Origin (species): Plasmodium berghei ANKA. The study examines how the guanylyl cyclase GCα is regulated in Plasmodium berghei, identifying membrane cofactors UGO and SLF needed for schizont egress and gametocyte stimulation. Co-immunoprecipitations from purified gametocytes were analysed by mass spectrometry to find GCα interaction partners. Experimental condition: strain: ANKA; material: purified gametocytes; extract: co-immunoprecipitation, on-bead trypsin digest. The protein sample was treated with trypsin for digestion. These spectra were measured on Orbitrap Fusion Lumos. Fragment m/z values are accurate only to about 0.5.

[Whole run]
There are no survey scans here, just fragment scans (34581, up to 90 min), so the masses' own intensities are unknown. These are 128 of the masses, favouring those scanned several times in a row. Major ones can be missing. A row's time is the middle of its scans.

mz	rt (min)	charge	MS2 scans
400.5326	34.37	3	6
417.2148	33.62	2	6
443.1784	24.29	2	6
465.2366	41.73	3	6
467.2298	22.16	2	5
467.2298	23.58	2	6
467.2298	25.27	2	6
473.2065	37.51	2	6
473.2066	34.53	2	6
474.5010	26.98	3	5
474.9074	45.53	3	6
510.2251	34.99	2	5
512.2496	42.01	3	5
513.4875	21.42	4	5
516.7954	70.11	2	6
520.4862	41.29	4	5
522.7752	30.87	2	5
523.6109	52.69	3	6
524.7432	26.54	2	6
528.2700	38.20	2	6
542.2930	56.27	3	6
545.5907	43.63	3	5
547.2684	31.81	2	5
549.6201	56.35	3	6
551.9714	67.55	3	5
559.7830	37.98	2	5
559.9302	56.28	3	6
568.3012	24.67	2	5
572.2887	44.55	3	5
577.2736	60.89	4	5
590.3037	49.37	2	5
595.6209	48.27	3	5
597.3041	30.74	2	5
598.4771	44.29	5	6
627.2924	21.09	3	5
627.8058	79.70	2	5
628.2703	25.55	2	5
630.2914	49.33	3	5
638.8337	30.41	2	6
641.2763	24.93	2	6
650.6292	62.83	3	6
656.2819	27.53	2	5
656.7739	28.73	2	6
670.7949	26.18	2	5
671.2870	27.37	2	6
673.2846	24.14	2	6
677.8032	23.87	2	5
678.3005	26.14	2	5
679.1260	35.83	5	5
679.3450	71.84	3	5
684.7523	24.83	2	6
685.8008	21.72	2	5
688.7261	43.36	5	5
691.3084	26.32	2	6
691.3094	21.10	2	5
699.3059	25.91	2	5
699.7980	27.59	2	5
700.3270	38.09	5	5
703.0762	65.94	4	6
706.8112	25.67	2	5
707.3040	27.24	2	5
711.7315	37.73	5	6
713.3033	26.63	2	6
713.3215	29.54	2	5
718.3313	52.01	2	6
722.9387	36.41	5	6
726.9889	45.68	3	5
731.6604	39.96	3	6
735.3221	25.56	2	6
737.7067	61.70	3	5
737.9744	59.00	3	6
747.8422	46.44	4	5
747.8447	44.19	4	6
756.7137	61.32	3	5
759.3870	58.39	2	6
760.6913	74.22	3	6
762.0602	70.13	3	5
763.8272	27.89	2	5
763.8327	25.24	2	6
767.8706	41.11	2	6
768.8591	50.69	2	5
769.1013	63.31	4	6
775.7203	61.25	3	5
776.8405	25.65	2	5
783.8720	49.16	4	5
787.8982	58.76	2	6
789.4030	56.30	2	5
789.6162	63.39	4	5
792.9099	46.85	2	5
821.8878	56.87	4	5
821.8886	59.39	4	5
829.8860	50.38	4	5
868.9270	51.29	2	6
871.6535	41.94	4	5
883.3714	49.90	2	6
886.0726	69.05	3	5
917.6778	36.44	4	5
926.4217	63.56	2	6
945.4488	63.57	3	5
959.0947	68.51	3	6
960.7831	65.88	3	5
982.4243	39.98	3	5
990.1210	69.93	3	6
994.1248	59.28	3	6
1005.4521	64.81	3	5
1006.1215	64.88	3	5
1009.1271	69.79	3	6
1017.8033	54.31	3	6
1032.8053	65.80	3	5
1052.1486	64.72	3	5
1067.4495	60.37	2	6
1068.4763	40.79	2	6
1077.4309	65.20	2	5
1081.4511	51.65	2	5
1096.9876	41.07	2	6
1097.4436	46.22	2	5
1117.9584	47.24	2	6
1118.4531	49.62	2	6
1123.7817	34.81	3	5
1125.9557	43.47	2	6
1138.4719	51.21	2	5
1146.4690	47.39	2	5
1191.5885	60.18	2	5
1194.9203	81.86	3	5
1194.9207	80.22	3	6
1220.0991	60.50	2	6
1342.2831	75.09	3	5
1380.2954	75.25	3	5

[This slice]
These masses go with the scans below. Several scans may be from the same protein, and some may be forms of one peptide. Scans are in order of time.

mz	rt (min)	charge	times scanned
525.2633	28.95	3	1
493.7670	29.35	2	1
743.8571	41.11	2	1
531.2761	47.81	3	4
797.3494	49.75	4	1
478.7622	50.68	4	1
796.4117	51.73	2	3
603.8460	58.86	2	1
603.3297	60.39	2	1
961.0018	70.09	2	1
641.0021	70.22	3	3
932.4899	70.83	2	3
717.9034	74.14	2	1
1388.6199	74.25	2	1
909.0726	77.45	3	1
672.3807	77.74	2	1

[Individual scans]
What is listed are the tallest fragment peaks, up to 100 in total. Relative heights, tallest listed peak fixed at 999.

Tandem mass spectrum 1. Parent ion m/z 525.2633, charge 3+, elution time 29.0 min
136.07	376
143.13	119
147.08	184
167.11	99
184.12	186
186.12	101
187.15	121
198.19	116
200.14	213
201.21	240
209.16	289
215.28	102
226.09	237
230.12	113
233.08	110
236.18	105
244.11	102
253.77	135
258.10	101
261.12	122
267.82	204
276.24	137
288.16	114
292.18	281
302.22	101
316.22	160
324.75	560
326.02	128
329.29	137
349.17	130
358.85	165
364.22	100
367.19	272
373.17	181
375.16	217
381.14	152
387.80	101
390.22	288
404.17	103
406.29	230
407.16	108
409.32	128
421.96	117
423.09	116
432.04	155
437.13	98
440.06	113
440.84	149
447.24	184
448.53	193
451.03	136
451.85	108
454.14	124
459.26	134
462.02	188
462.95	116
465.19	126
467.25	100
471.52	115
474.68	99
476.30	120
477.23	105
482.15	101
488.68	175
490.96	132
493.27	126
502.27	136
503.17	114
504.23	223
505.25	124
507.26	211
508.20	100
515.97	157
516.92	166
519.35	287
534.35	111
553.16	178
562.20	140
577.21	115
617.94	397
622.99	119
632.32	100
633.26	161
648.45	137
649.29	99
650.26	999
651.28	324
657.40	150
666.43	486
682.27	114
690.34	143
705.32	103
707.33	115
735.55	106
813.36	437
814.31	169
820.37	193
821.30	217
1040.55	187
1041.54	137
Proposed sequence: NKPH(+57.02)NIYPYNEK
Posterior probability: 0.90
Fragment assignments:
mz,ion
147.08,y1
276.24,y2
390.22,y3
553.16,y4
650.26,y5
813.36,y6
1040.55,y8
617.94,y9++
666.43,y10++
534.35,b4
267.82,b4++
648.45,b5
324.75,b5++
136.07,immonium Y
651.28,y5 isotope
814.31,y6 isotope
1041.54,y8 isotope

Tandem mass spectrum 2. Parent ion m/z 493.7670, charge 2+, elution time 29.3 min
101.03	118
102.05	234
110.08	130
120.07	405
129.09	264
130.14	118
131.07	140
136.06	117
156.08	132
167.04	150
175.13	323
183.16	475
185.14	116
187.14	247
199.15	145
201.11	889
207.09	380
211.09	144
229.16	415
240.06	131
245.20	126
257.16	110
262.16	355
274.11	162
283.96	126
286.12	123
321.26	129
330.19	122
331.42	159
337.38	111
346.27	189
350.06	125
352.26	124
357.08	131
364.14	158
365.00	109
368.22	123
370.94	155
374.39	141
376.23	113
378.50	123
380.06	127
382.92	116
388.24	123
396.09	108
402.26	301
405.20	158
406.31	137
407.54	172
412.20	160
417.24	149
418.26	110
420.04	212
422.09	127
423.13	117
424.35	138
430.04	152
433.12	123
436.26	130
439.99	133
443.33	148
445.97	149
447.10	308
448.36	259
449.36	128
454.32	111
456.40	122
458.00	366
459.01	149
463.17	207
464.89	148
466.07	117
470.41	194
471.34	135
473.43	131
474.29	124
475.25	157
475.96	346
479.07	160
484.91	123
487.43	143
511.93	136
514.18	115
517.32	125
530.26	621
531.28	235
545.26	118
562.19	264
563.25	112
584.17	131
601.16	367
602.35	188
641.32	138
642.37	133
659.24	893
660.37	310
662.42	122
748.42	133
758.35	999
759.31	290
Proposed sequence: EVVEQQVR
Posterior probability: 0.98
Fragment assignments:
mz,ion
175.13,y1
274.11,y2
402.26,y3
530.26,y4
659.24,y5
758.35,y6
229.16,b2
211.09,b2-H2O
102.05,a1
201.11,a2
484.91,parent-H2O++
531.28,y4 isotope
660.37,y5 isotope
759.31,y6 isotope

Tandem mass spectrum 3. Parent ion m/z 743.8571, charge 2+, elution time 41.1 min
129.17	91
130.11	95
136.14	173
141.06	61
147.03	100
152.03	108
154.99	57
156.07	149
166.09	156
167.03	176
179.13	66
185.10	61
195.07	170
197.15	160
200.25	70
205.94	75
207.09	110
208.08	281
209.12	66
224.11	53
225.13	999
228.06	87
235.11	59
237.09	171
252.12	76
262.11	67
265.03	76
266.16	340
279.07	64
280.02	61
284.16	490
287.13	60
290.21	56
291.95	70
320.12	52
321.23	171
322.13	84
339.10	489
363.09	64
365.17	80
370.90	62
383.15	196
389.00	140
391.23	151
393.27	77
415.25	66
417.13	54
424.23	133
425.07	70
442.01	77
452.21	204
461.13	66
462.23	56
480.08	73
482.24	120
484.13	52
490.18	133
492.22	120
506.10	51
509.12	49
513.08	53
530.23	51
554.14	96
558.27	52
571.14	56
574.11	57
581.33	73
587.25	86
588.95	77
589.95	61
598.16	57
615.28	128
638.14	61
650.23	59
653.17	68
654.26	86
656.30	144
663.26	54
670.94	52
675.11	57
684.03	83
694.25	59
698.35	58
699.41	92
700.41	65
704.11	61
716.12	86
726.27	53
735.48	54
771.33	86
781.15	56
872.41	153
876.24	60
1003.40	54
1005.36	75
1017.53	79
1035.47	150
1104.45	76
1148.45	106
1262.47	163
Proposed sequence: SHNLYTC(+57.02)EVVHK
Posterior probability: 0.99
Fragment assignments:
mz,ion
147.03,y1
284.16,y2
383.15,y3
482.24,y4
771.33,y6
872.41,y7
1035.47,y8
1148.45,y9
1262.47,y10
225.13,b2
339.10,b3
452.21,b4
615.28,b5
1005.36,b8
1104.45,b9
129.17,y1-H2O
130.11,y1-NH3
266.16,y2-H2O
365.17,y3-H2O
1017.53,y8-H2O
207.09,b2-H2O
208.08,b2-NH3
321.23,b3-H2O
598.16,b5-NH3
698.35,b6-H2O
197.15,a2
424.23,a4
587.25,a5
136.14,immonium Y

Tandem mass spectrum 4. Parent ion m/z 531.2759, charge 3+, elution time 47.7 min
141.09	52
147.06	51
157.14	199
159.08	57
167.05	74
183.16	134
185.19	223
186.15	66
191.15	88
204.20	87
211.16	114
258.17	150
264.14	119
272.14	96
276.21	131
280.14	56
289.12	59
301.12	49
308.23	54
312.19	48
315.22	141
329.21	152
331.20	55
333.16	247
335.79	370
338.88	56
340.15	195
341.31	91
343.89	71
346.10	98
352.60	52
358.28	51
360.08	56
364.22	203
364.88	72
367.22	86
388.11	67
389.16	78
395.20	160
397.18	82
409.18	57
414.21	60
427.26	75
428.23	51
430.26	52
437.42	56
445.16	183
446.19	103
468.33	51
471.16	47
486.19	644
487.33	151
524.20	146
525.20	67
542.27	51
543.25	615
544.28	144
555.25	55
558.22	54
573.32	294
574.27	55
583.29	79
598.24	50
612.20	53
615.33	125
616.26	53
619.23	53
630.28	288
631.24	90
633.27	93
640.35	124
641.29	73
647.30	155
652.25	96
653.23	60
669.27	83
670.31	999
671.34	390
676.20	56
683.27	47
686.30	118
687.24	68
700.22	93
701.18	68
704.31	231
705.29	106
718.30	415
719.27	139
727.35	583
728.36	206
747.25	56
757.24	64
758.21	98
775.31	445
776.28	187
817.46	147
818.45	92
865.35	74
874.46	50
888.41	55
Proposed sequence: C(+57.02)K(+57.02)VTSAAFPSPIEK
Posterior probability: 0.45
Other candidates: (+57.02)-C(+57.02)KVTSAAFPSPIEK (prob. 0.30)
These differ only in where the modification sits.
Fragment assignments (first sequence):
mz,ion
147.06,y1
276.21,y2
389.16,y3
486.19,y4
573.32,y5
670.31,y6
335.79,y6++
817.46,y7
409.18,y7++
888.41,y8
524.20,y10++
346.10,b2
445.16,b3
633.27,b5
704.31,b6
775.31,b7
388.11,b7++
555.25,y5-H2O
686.30,b6-H2O
487.33,y4 isotope
671.34,y6 isotope
705.29,b6 isotope
776.28,b7 isotope
818.45,y7 isotope

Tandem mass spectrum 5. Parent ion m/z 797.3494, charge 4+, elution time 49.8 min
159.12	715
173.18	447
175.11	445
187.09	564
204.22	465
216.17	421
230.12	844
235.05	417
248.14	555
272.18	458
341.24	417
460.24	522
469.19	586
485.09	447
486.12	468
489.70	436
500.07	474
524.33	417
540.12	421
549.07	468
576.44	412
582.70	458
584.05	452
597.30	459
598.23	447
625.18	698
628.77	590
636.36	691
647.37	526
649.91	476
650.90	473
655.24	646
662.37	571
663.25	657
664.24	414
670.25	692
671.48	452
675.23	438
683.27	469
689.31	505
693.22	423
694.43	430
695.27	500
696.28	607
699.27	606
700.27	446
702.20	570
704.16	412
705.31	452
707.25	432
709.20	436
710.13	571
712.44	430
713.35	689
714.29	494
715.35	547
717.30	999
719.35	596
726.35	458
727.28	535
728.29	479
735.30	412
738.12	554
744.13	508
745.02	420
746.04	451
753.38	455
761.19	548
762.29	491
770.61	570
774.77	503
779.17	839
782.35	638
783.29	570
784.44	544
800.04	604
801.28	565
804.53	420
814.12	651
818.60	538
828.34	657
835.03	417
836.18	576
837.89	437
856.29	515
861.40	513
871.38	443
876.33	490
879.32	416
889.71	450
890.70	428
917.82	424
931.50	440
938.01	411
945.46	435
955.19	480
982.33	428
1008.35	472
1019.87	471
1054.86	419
Proposed sequence: no reliable match

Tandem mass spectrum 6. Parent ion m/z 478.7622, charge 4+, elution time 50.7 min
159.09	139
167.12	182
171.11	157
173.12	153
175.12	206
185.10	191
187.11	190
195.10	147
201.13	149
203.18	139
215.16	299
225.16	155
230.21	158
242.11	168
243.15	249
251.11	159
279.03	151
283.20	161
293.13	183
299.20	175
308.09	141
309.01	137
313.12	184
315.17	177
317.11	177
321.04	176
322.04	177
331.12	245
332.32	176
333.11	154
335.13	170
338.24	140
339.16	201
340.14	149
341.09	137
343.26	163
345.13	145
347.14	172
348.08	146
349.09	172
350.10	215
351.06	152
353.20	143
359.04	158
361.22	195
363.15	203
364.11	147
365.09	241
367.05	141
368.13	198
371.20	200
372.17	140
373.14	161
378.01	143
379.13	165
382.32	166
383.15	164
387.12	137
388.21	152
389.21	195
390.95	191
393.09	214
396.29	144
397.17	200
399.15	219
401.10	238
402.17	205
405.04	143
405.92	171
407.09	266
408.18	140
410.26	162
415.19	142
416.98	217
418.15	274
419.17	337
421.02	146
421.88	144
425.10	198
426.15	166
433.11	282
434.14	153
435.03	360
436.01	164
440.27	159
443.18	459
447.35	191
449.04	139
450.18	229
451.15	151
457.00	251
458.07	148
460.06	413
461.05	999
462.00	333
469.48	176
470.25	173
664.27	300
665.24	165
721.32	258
Proposed sequence: LEATLHPTQTVFD(+57.02)VKR
Posterior probability: 0.35
Other candidates: LEATLHPTQTVFDVK(+57.02)R (prob. 0.15)
These differ only in where the modification sits.
Fragment assignments (first sequence):
mz,ion
175.12,y1
721.32,y5
243.15,b2
415.19,b4

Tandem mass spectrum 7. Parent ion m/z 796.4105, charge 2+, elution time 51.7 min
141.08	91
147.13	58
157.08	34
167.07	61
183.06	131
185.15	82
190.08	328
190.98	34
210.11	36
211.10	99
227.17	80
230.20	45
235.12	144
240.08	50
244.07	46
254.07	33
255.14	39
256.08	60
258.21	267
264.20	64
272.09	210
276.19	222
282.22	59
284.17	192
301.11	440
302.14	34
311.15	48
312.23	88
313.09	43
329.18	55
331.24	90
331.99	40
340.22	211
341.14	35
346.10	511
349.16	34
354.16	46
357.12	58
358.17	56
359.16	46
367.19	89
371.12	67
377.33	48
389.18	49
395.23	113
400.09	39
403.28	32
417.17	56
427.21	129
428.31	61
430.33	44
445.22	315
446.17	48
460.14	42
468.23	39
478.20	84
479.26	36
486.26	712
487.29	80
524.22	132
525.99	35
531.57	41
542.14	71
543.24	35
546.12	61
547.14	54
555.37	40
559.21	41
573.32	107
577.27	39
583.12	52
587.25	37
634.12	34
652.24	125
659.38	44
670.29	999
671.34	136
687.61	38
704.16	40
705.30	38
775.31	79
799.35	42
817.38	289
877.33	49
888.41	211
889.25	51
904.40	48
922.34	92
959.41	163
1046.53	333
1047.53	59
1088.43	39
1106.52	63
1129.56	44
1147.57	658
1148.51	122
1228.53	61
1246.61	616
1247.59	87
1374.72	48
Proposed sequence: (+57.02)-C(+57.02)KVTSAAFPSPIEK
Posterior probability: 0.75
Other candidates: C(+57.02)K(+57.02)VTSAAFPSPIEK (prob. 0.15)
These differ only in where the modification sits.
Fragment assignments (first sequence):
mz,ion
147.13,y1
276.19,y2
389.18,y3
486.26,y4
573.32,y5
670.29,y6
817.38,y7
888.41,y8
959.41,y9
1046.53,y10
524.22,y10++
1147.57,y11
1246.61,y12
1374.72,y13
346.10,b2
445.22,b3
775.31,b7
922.34,b8
1106.52,b10
371.12,y3-H2O
468.23,y4-H2O
652.24,y6-H2O
799.35,y7-H2O
1129.56,y11-H2O
1228.53,y12-H2O
329.18,b2-NH3
427.21,b3-H2O
904.40,b8-H2O
1088.43,b10-H2O
190.08,a1
417.17,a3
446.17,b3 isotope
487.29,y4 isotope
671.34,y6 isotope
889.25,y8 isotope
1047.53,y10 isotope
1148.51,y11 isotope
1247.59,y12 isotope

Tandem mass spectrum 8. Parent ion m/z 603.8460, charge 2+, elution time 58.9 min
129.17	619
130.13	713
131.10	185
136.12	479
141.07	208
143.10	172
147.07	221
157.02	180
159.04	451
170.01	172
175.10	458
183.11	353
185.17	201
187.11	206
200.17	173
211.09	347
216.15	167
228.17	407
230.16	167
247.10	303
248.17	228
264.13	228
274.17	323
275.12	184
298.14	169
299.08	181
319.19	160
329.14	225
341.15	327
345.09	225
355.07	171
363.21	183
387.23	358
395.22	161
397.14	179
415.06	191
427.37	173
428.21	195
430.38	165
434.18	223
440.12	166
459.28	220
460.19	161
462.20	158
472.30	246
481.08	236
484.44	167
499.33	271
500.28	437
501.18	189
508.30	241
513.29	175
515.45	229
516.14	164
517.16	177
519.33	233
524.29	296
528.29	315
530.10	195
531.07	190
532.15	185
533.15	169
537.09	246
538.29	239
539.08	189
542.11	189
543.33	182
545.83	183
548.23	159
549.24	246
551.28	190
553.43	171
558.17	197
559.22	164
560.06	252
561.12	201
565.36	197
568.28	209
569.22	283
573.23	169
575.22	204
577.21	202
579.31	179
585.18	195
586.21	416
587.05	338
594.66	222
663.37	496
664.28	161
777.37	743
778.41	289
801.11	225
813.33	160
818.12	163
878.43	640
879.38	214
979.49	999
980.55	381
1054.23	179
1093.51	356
Proposed sequence: LNTTNYLLVR
Posterior probability: 0.99
Fragment assignments:
mz,ion
175.10,y1
274.17,y2
387.23,y3
500.28,y4
663.37,y5
777.37,y6
878.43,y7
979.49,y8
1093.51,y9
228.17,b2
329.14,b3
157.02,y1-H2O
211.09,b2-NH3
200.17,a2
136.12,immonium Y
501.18,y4 isotope
664.28,y5 isotope
778.41,y6 isotope
879.38,y7 isotope
980.55,y8 isotope

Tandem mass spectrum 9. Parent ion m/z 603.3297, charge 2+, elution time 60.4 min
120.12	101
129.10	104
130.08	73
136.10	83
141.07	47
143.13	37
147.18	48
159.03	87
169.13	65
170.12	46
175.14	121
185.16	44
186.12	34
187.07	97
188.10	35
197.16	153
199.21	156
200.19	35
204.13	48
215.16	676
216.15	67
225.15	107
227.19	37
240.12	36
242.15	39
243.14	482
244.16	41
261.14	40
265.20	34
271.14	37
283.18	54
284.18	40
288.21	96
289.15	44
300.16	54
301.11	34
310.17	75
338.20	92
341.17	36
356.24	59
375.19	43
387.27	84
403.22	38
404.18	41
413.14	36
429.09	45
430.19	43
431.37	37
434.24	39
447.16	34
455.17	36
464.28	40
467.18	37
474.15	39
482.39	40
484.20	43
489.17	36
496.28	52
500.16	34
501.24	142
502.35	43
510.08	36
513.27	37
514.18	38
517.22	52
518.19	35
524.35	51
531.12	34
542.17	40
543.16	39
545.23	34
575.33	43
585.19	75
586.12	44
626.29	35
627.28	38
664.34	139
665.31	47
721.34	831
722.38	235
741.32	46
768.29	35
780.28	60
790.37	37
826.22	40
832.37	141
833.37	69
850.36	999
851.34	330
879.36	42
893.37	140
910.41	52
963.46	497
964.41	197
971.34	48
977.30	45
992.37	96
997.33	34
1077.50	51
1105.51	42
Proposed sequence: ELIEGYNVLR
Posterior probability: 0.99
Fragment assignments:
mz,ion
175.14,y1
288.21,y2
387.27,y3
501.24,y4
664.34,y5
721.34,y6
850.36,y7
963.46,y8
243.14,b2
356.24,b3
542.17,b5
271.14,y2-NH3
832.37,y7-H2O
225.15,b2-H2O
338.20,b3-H2O
467.18,b4-H2O
215.16,a2
136.10,immonium Y
502.35,y4 isotope
665.31,y5 isotope
722.38,y6 isotope
851.34,y7 isotope
964.41,y8 isotope

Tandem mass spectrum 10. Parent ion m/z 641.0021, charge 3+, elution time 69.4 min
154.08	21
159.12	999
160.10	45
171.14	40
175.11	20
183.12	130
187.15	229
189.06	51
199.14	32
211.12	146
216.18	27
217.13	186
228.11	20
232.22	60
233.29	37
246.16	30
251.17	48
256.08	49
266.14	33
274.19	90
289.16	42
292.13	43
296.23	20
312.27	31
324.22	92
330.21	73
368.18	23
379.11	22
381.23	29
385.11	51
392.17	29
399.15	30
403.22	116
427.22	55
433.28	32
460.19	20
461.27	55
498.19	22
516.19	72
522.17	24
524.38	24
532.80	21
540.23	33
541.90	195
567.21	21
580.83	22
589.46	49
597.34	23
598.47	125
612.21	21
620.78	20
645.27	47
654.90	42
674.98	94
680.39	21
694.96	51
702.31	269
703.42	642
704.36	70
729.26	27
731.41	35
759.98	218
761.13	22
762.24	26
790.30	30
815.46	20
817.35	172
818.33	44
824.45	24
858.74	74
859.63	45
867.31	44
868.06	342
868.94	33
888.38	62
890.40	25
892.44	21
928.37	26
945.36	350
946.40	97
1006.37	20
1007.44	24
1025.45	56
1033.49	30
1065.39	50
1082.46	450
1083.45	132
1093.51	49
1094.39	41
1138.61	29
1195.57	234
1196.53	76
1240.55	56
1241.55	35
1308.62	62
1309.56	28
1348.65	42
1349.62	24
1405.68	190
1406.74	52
Proposed sequence: SVSELPILHQD(+57.02)WLNGR
Posterior probability: 0.65
Fragment assignments:
mz,ion
175.11,y1
232.22,y2
645.27,y5
817.35,y6
945.36,y7
1082.46,y8
541.90,y8++
1195.57,y9
598.47,y9++
1308.62,y10
654.90,y10++
1405.68,y11
703.42,y11++
759.98,y12++
824.45,y13++
868.06,y14++
187.15,b2
274.19,b3
403.22,b4
516.19,b5
928.37,y7-NH3
256.08,b3-H2O
385.11,b4-H2O
498.19,b5-H2O
246.16,a3
818.33,y6 isotope
946.40,y7 isotope
1083.45,y8 isotope
1196.53,y9 isotope
1309.56,y10 isotope
1406.74,y11 isotope

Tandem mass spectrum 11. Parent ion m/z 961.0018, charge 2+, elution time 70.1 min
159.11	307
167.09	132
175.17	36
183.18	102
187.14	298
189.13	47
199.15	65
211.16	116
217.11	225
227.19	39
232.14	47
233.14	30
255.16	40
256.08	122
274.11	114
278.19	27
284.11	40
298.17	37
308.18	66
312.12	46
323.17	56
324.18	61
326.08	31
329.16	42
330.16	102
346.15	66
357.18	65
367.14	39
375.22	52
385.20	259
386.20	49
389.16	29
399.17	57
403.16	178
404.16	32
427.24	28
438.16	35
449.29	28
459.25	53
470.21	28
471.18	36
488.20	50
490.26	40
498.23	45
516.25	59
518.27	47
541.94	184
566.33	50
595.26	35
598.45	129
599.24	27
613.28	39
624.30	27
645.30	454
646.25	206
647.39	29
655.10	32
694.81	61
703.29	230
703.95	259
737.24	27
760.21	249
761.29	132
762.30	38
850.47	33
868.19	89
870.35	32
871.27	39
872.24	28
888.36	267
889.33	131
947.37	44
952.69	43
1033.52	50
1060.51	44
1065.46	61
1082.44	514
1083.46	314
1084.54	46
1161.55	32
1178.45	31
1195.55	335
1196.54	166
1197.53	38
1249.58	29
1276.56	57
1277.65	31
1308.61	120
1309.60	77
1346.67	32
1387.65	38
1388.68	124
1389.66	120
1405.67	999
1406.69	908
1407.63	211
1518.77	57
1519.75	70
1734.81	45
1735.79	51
Proposed sequence: SVSELPILH(+57.02)QDWLNGR
Posterior probability: 0.90
Fragment assignments:
mz,ion
175.17,y1
232.14,y2
346.15,y3
459.25,y4
645.30,y5
888.36,y7
1082.44,y8
541.94,y8++
1195.55,y9
598.45,y9++
1308.61,y10
1405.67,y11
703.29,y11++
1518.77,y12
1734.81,y14
868.19,y14++
187.14,b2
274.11,b3
403.16,b4
516.25,b5
613.28,b6
1033.52,b9
1161.55,b10
1276.56,b11
329.16,y3-NH3
870.35,y7-H2O
871.27,y7-NH3
1065.46,y8-NH3
1178.45,y9-NH3
1387.65,y11-H2O
1388.68,y11-NH3
256.08,b3-H2O
385.20,b4-H2O
498.23,b5-H2O
595.26,b6-H2O
375.22,a4
488.20,a5
760.21,y6 or y12++
386.20,b4-H2O isotope
404.16,b4 isotope
646.25,y5 isotope
872.24,y7-NH3 isotope
889.33,y7 isotope
1083.46,y8 isotope
1196.54,y9 isotope
1277.65,b11 isotope
1309.60,y10 isotope
1389.66,y11-NH3 isotope
1406.69,y11 isotope
1735.79,y14 isotope

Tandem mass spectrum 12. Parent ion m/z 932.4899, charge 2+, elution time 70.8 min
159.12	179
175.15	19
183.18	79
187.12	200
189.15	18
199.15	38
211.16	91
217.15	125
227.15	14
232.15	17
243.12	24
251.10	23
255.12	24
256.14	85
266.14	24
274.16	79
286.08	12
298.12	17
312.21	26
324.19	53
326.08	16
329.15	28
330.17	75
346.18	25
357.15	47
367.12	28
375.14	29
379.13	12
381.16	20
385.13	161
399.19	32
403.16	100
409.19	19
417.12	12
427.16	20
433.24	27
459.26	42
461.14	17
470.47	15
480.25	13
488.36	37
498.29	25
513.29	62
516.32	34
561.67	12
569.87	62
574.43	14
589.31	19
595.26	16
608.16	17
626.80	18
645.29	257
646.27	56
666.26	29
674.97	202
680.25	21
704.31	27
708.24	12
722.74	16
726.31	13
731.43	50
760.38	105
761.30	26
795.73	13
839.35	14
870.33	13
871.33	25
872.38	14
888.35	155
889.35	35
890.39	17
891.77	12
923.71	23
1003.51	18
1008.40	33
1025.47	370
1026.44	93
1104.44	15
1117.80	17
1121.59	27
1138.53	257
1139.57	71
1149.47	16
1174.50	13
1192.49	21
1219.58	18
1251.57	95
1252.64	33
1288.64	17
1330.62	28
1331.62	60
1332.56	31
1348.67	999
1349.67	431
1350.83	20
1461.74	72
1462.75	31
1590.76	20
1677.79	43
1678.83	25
Compared with scan 11, the neutral mass is about 57.02 Da lighter. Shared peaks include that scan's b3, b4, b5, y2, y3, y4, y5 and y7. Moved by the same mass, divided by the ion's charge: that scan's b11 to 1219.58, y8 to 1025.47, y8++ to 513.29, y9 to 1138.53, y9++ to 569.87.
Proposed sequence: SVSELPILHQDWLNGR
Posterior probability: 0.99
Fragment assignments:
mz,ion
232.15,y2
346.18,y3
459.26,y4
645.29,y5
760.38,y6
888.35,y7
1025.47,y8
513.29,y8++
1138.53,y9
569.87,y9++
1251.57,y10
1348.67,y11
674.97,y11++
1461.74,y12
731.43,y12++
1677.79,y14
187.12,b2
274.16,b3
403.16,b4
516.32,b5
1219.58,b11
329.15,y3-NH3
871.33,y7-NH3
1008.40,y8-NH3
1121.59,y9-NH3
1330.62,y11-H2O
1331.62,y11-NH3
256.14,b3-H2O
385.13,b4-H2O
498.29,b5-H2O
375.14,a4
488.36,a5
646.27,y5 isotope
761.30,y6 isotope
872.38,y7-NH3 isotope
889.35,y7 isotope
1026.44,y8 isotope
1139.57,y9 isotope
1252.64,y10 isotope
1332.56,y11-NH3 isotope
1349.67,y11 isotope
1462.75,y12 isotope
1678.83,y14 isotope

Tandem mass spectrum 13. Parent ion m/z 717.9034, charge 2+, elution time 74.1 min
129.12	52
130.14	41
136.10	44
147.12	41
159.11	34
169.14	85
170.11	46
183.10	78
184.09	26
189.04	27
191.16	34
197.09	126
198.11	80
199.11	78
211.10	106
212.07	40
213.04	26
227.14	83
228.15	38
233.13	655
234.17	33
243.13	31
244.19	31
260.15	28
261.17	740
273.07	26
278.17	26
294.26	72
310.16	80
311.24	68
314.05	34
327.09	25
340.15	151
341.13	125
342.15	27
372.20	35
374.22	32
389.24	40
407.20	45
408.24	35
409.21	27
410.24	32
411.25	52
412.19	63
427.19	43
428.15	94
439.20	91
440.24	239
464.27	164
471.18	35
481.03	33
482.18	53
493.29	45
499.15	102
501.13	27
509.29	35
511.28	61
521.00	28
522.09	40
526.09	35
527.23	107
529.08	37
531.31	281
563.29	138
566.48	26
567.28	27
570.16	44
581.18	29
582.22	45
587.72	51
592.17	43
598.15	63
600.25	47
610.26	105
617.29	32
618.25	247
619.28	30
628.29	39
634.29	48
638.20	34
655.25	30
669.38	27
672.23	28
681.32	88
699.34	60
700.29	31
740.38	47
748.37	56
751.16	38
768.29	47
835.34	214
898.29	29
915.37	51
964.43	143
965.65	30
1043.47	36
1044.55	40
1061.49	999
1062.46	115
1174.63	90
Proposed sequence: IFIPESNAVGLFK
Posterior probability: 0.99
Fragment assignments:
mz,ion
147.12,y1
294.26,y2
407.20,y3
464.27,y4
563.29,y5
634.29,y6
748.37,y7
835.34,y8
964.43,y9
1061.49,y10
531.31,y10++
1174.63,y11
261.17,b2
374.22,b3
471.18,b4
600.25,b5
389.24,y3-H2O
617.29,y6-NH3
1043.47,y10-H2O
243.13,b2-H2O
582.22,b5-H2O
669.38,b6-H2O
233.13,a2
1062.46,y10 isotope

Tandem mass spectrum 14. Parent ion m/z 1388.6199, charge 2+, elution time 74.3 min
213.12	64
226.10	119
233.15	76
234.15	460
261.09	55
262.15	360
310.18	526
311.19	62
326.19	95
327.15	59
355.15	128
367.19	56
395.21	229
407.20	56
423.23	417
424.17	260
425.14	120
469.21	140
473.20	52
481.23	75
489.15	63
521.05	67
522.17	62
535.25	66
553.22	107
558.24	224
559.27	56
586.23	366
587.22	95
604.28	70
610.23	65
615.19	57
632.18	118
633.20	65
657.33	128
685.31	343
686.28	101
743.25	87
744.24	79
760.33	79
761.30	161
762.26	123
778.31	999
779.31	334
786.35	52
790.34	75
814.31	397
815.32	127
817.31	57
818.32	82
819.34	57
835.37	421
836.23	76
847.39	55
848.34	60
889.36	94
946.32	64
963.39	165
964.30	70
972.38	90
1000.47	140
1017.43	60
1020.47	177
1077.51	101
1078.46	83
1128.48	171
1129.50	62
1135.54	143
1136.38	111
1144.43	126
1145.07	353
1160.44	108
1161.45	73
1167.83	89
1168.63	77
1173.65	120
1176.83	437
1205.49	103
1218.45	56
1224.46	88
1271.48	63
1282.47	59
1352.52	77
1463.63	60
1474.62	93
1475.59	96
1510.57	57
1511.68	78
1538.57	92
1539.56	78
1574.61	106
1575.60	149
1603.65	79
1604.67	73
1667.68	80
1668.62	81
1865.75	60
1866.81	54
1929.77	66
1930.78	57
Proposed sequence: (+57.02)-GFYPPDIYVEWQM(+15.99)NGQPQENYK
Posterior probability: 0.70
Fragment assignments:
mz,ion
310.18,y2
424.17,y3
553.22,y4
778.31,y6
963.39,y8
1077.51,y9
1224.46,y10
1352.52,y11
1538.57,y12
1667.68,y13
1929.77,y15
1128.48,y18++
1176.83,y19++
262.15,b2
425.14,b3
522.17,b4
847.39,b7
535.25,y4-H2O
760.33,y6-H2O
761.30,y6-NH3
889.36,y7-NH3
946.32,y8-NH3
234.15,a2
779.31,y6 isotope
964.30,y8 isotope
1078.46,y9 isotope
1539.56,y12 isotope
1668.62,y13 isotope
1930.78,y15 isotope

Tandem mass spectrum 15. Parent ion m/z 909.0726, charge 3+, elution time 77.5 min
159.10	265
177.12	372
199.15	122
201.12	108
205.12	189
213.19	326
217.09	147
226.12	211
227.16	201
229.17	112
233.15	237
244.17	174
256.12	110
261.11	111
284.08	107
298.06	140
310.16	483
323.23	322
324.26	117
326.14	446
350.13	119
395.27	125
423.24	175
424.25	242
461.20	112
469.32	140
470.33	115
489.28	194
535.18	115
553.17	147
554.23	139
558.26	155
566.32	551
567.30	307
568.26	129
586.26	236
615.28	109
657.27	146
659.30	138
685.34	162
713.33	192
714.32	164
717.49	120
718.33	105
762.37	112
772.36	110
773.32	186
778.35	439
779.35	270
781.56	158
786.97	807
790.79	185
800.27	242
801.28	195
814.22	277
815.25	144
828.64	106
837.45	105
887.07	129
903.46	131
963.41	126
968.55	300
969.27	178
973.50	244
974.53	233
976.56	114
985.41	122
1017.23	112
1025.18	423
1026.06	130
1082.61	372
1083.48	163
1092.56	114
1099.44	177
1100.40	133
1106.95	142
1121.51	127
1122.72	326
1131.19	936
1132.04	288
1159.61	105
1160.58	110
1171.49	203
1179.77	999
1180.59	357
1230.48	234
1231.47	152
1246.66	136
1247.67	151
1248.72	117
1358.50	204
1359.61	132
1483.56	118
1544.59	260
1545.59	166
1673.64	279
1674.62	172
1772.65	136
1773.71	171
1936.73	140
Proposed sequence: GFYPPDIYVEWQMNGQPQENYK with a sodium ion in place of a proton (+21.982 Da) (unlocalised)
Posterior probability: 0.90
Fragment assignments:
mz,ion
310.16,y2
424.25,y3
800.27,y6
985.41,y8
1099.44,y9
1230.48,y10
1358.50,y11
1544.59,y12
1673.64,y13
837.45,y13++
1772.65,y14
887.07,y14++
968.55,y15++
1025.18,y16++
1082.61,y17++
1131.19,y18++
1179.77,y19++
205.12,b2
963.41,b16++
350.13,b3-H2O
659.30,b6-H2O
772.36,b7-H2O
177.12,a2
762.37,a7
773.32,y12++ or b7-NH3
159.10,immonium W
1100.40,y9 isotope
1231.47,y10 isotope
1359.61,y11 isotope
1545.59,y12 isotope
1674.62,y13 isotope
1773.71,y14 isotope

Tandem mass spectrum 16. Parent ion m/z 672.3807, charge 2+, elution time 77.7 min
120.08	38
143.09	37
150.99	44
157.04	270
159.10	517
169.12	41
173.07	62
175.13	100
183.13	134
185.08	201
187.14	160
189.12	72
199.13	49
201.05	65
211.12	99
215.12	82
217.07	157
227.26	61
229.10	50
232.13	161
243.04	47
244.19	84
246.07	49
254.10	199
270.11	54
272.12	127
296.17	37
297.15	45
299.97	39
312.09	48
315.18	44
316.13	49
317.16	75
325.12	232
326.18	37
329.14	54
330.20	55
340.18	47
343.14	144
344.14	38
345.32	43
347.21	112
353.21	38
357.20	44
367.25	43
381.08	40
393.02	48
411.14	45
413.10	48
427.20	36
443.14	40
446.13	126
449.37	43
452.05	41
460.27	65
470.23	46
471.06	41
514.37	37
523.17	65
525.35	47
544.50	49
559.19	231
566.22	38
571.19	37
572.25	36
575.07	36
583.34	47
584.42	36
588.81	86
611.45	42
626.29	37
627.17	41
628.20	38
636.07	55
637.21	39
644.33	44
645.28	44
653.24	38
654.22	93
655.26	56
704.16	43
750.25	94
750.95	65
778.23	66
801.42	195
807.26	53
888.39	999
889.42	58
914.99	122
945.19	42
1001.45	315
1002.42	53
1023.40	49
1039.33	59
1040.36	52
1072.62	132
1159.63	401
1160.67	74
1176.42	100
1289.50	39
Proposed sequence: ALSAISELIEAAR
Posterior probability: 0.99
Fragment assignments:
mz,ion
175.13,y1
246.07,y2
317.16,y3
446.13,y4
559.19,y5
801.42,y7
888.39,y8
1001.45,y9
1072.62,y10
1159.63,y11
185.08,b2
272.12,b3
343.14,b4
229.10,y2-NH3
254.10,b3-H2O
325.12,b4-H2O
525.35,b6-H2O
654.22,b7-H2O
244.19,a3
315.18,a4
644.33,a7
157.04,a2 or y1-H2O
889.42,y8 isotope
1002.42,y9 isotope
1160.67,y11 isotope

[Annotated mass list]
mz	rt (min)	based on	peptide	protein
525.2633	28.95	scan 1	NKPH(+57.02)NIYPYNEK	Uncharacterized protein (A0A509APT5)
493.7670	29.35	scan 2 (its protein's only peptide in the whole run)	EVVEQQVR	Uncharacterized protein (A0A509ARI0) (rests on one peptide)
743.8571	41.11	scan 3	SHNLYTC(+57.02)EVVHK	-
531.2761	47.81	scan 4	C(+57.02)K(+57.02)VTSAAFPSPIEK (only a guess)	-
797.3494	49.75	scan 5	unlabelled	-
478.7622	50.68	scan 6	LEATLHPTQTVFD(+57.02)VKR (only a guess)	BIP, if the peptide is right
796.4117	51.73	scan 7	(+57.02)-C(+57.02)KVTSAAFPSPIEK (site uncertain)	-
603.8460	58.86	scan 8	LNTTNYLLVR	Karyopherin beta, putative (A0A509ANR0)
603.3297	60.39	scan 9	ELIEGYNVLR	CDPK1
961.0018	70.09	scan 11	SVSELPILH(+57.02)QDWLNGR	-
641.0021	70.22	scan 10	SVSELPILHQD(+57.02)WLNGR (uncertain)	-
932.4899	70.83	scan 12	SVSELPILHQDWLNGR	-
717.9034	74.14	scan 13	IFIPESNAVGLFK	Uncharacterized protein (A0A509APT5)
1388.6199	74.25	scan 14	(+57.02)-GFYPPDIYVEWQM(+15.99)NGQPQENYK (uncertain)	-
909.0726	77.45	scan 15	GFYPPDIYVEWQMNGQPQENYK with a sodium ion in place of a proton (+21.982 Da); the site is not settled	-
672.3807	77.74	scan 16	ALSAISELIEAAR	Karyopherin beta, putative (A0A509ANR0)

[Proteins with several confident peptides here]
- Scans 1 and 13: 2 peptides of Uncharacterized protein (PBANKA_1201400, A0A509APT5). These scans cover residues 460-471 and 782-794 of its 1031 residues.
- Scans 8 and 16: 2 peptides of Karyopherin beta, putative (PBANKA_1238800, A0A509ANR0). These scans cover residues 527-536 and 739-751 of its 1126 residues.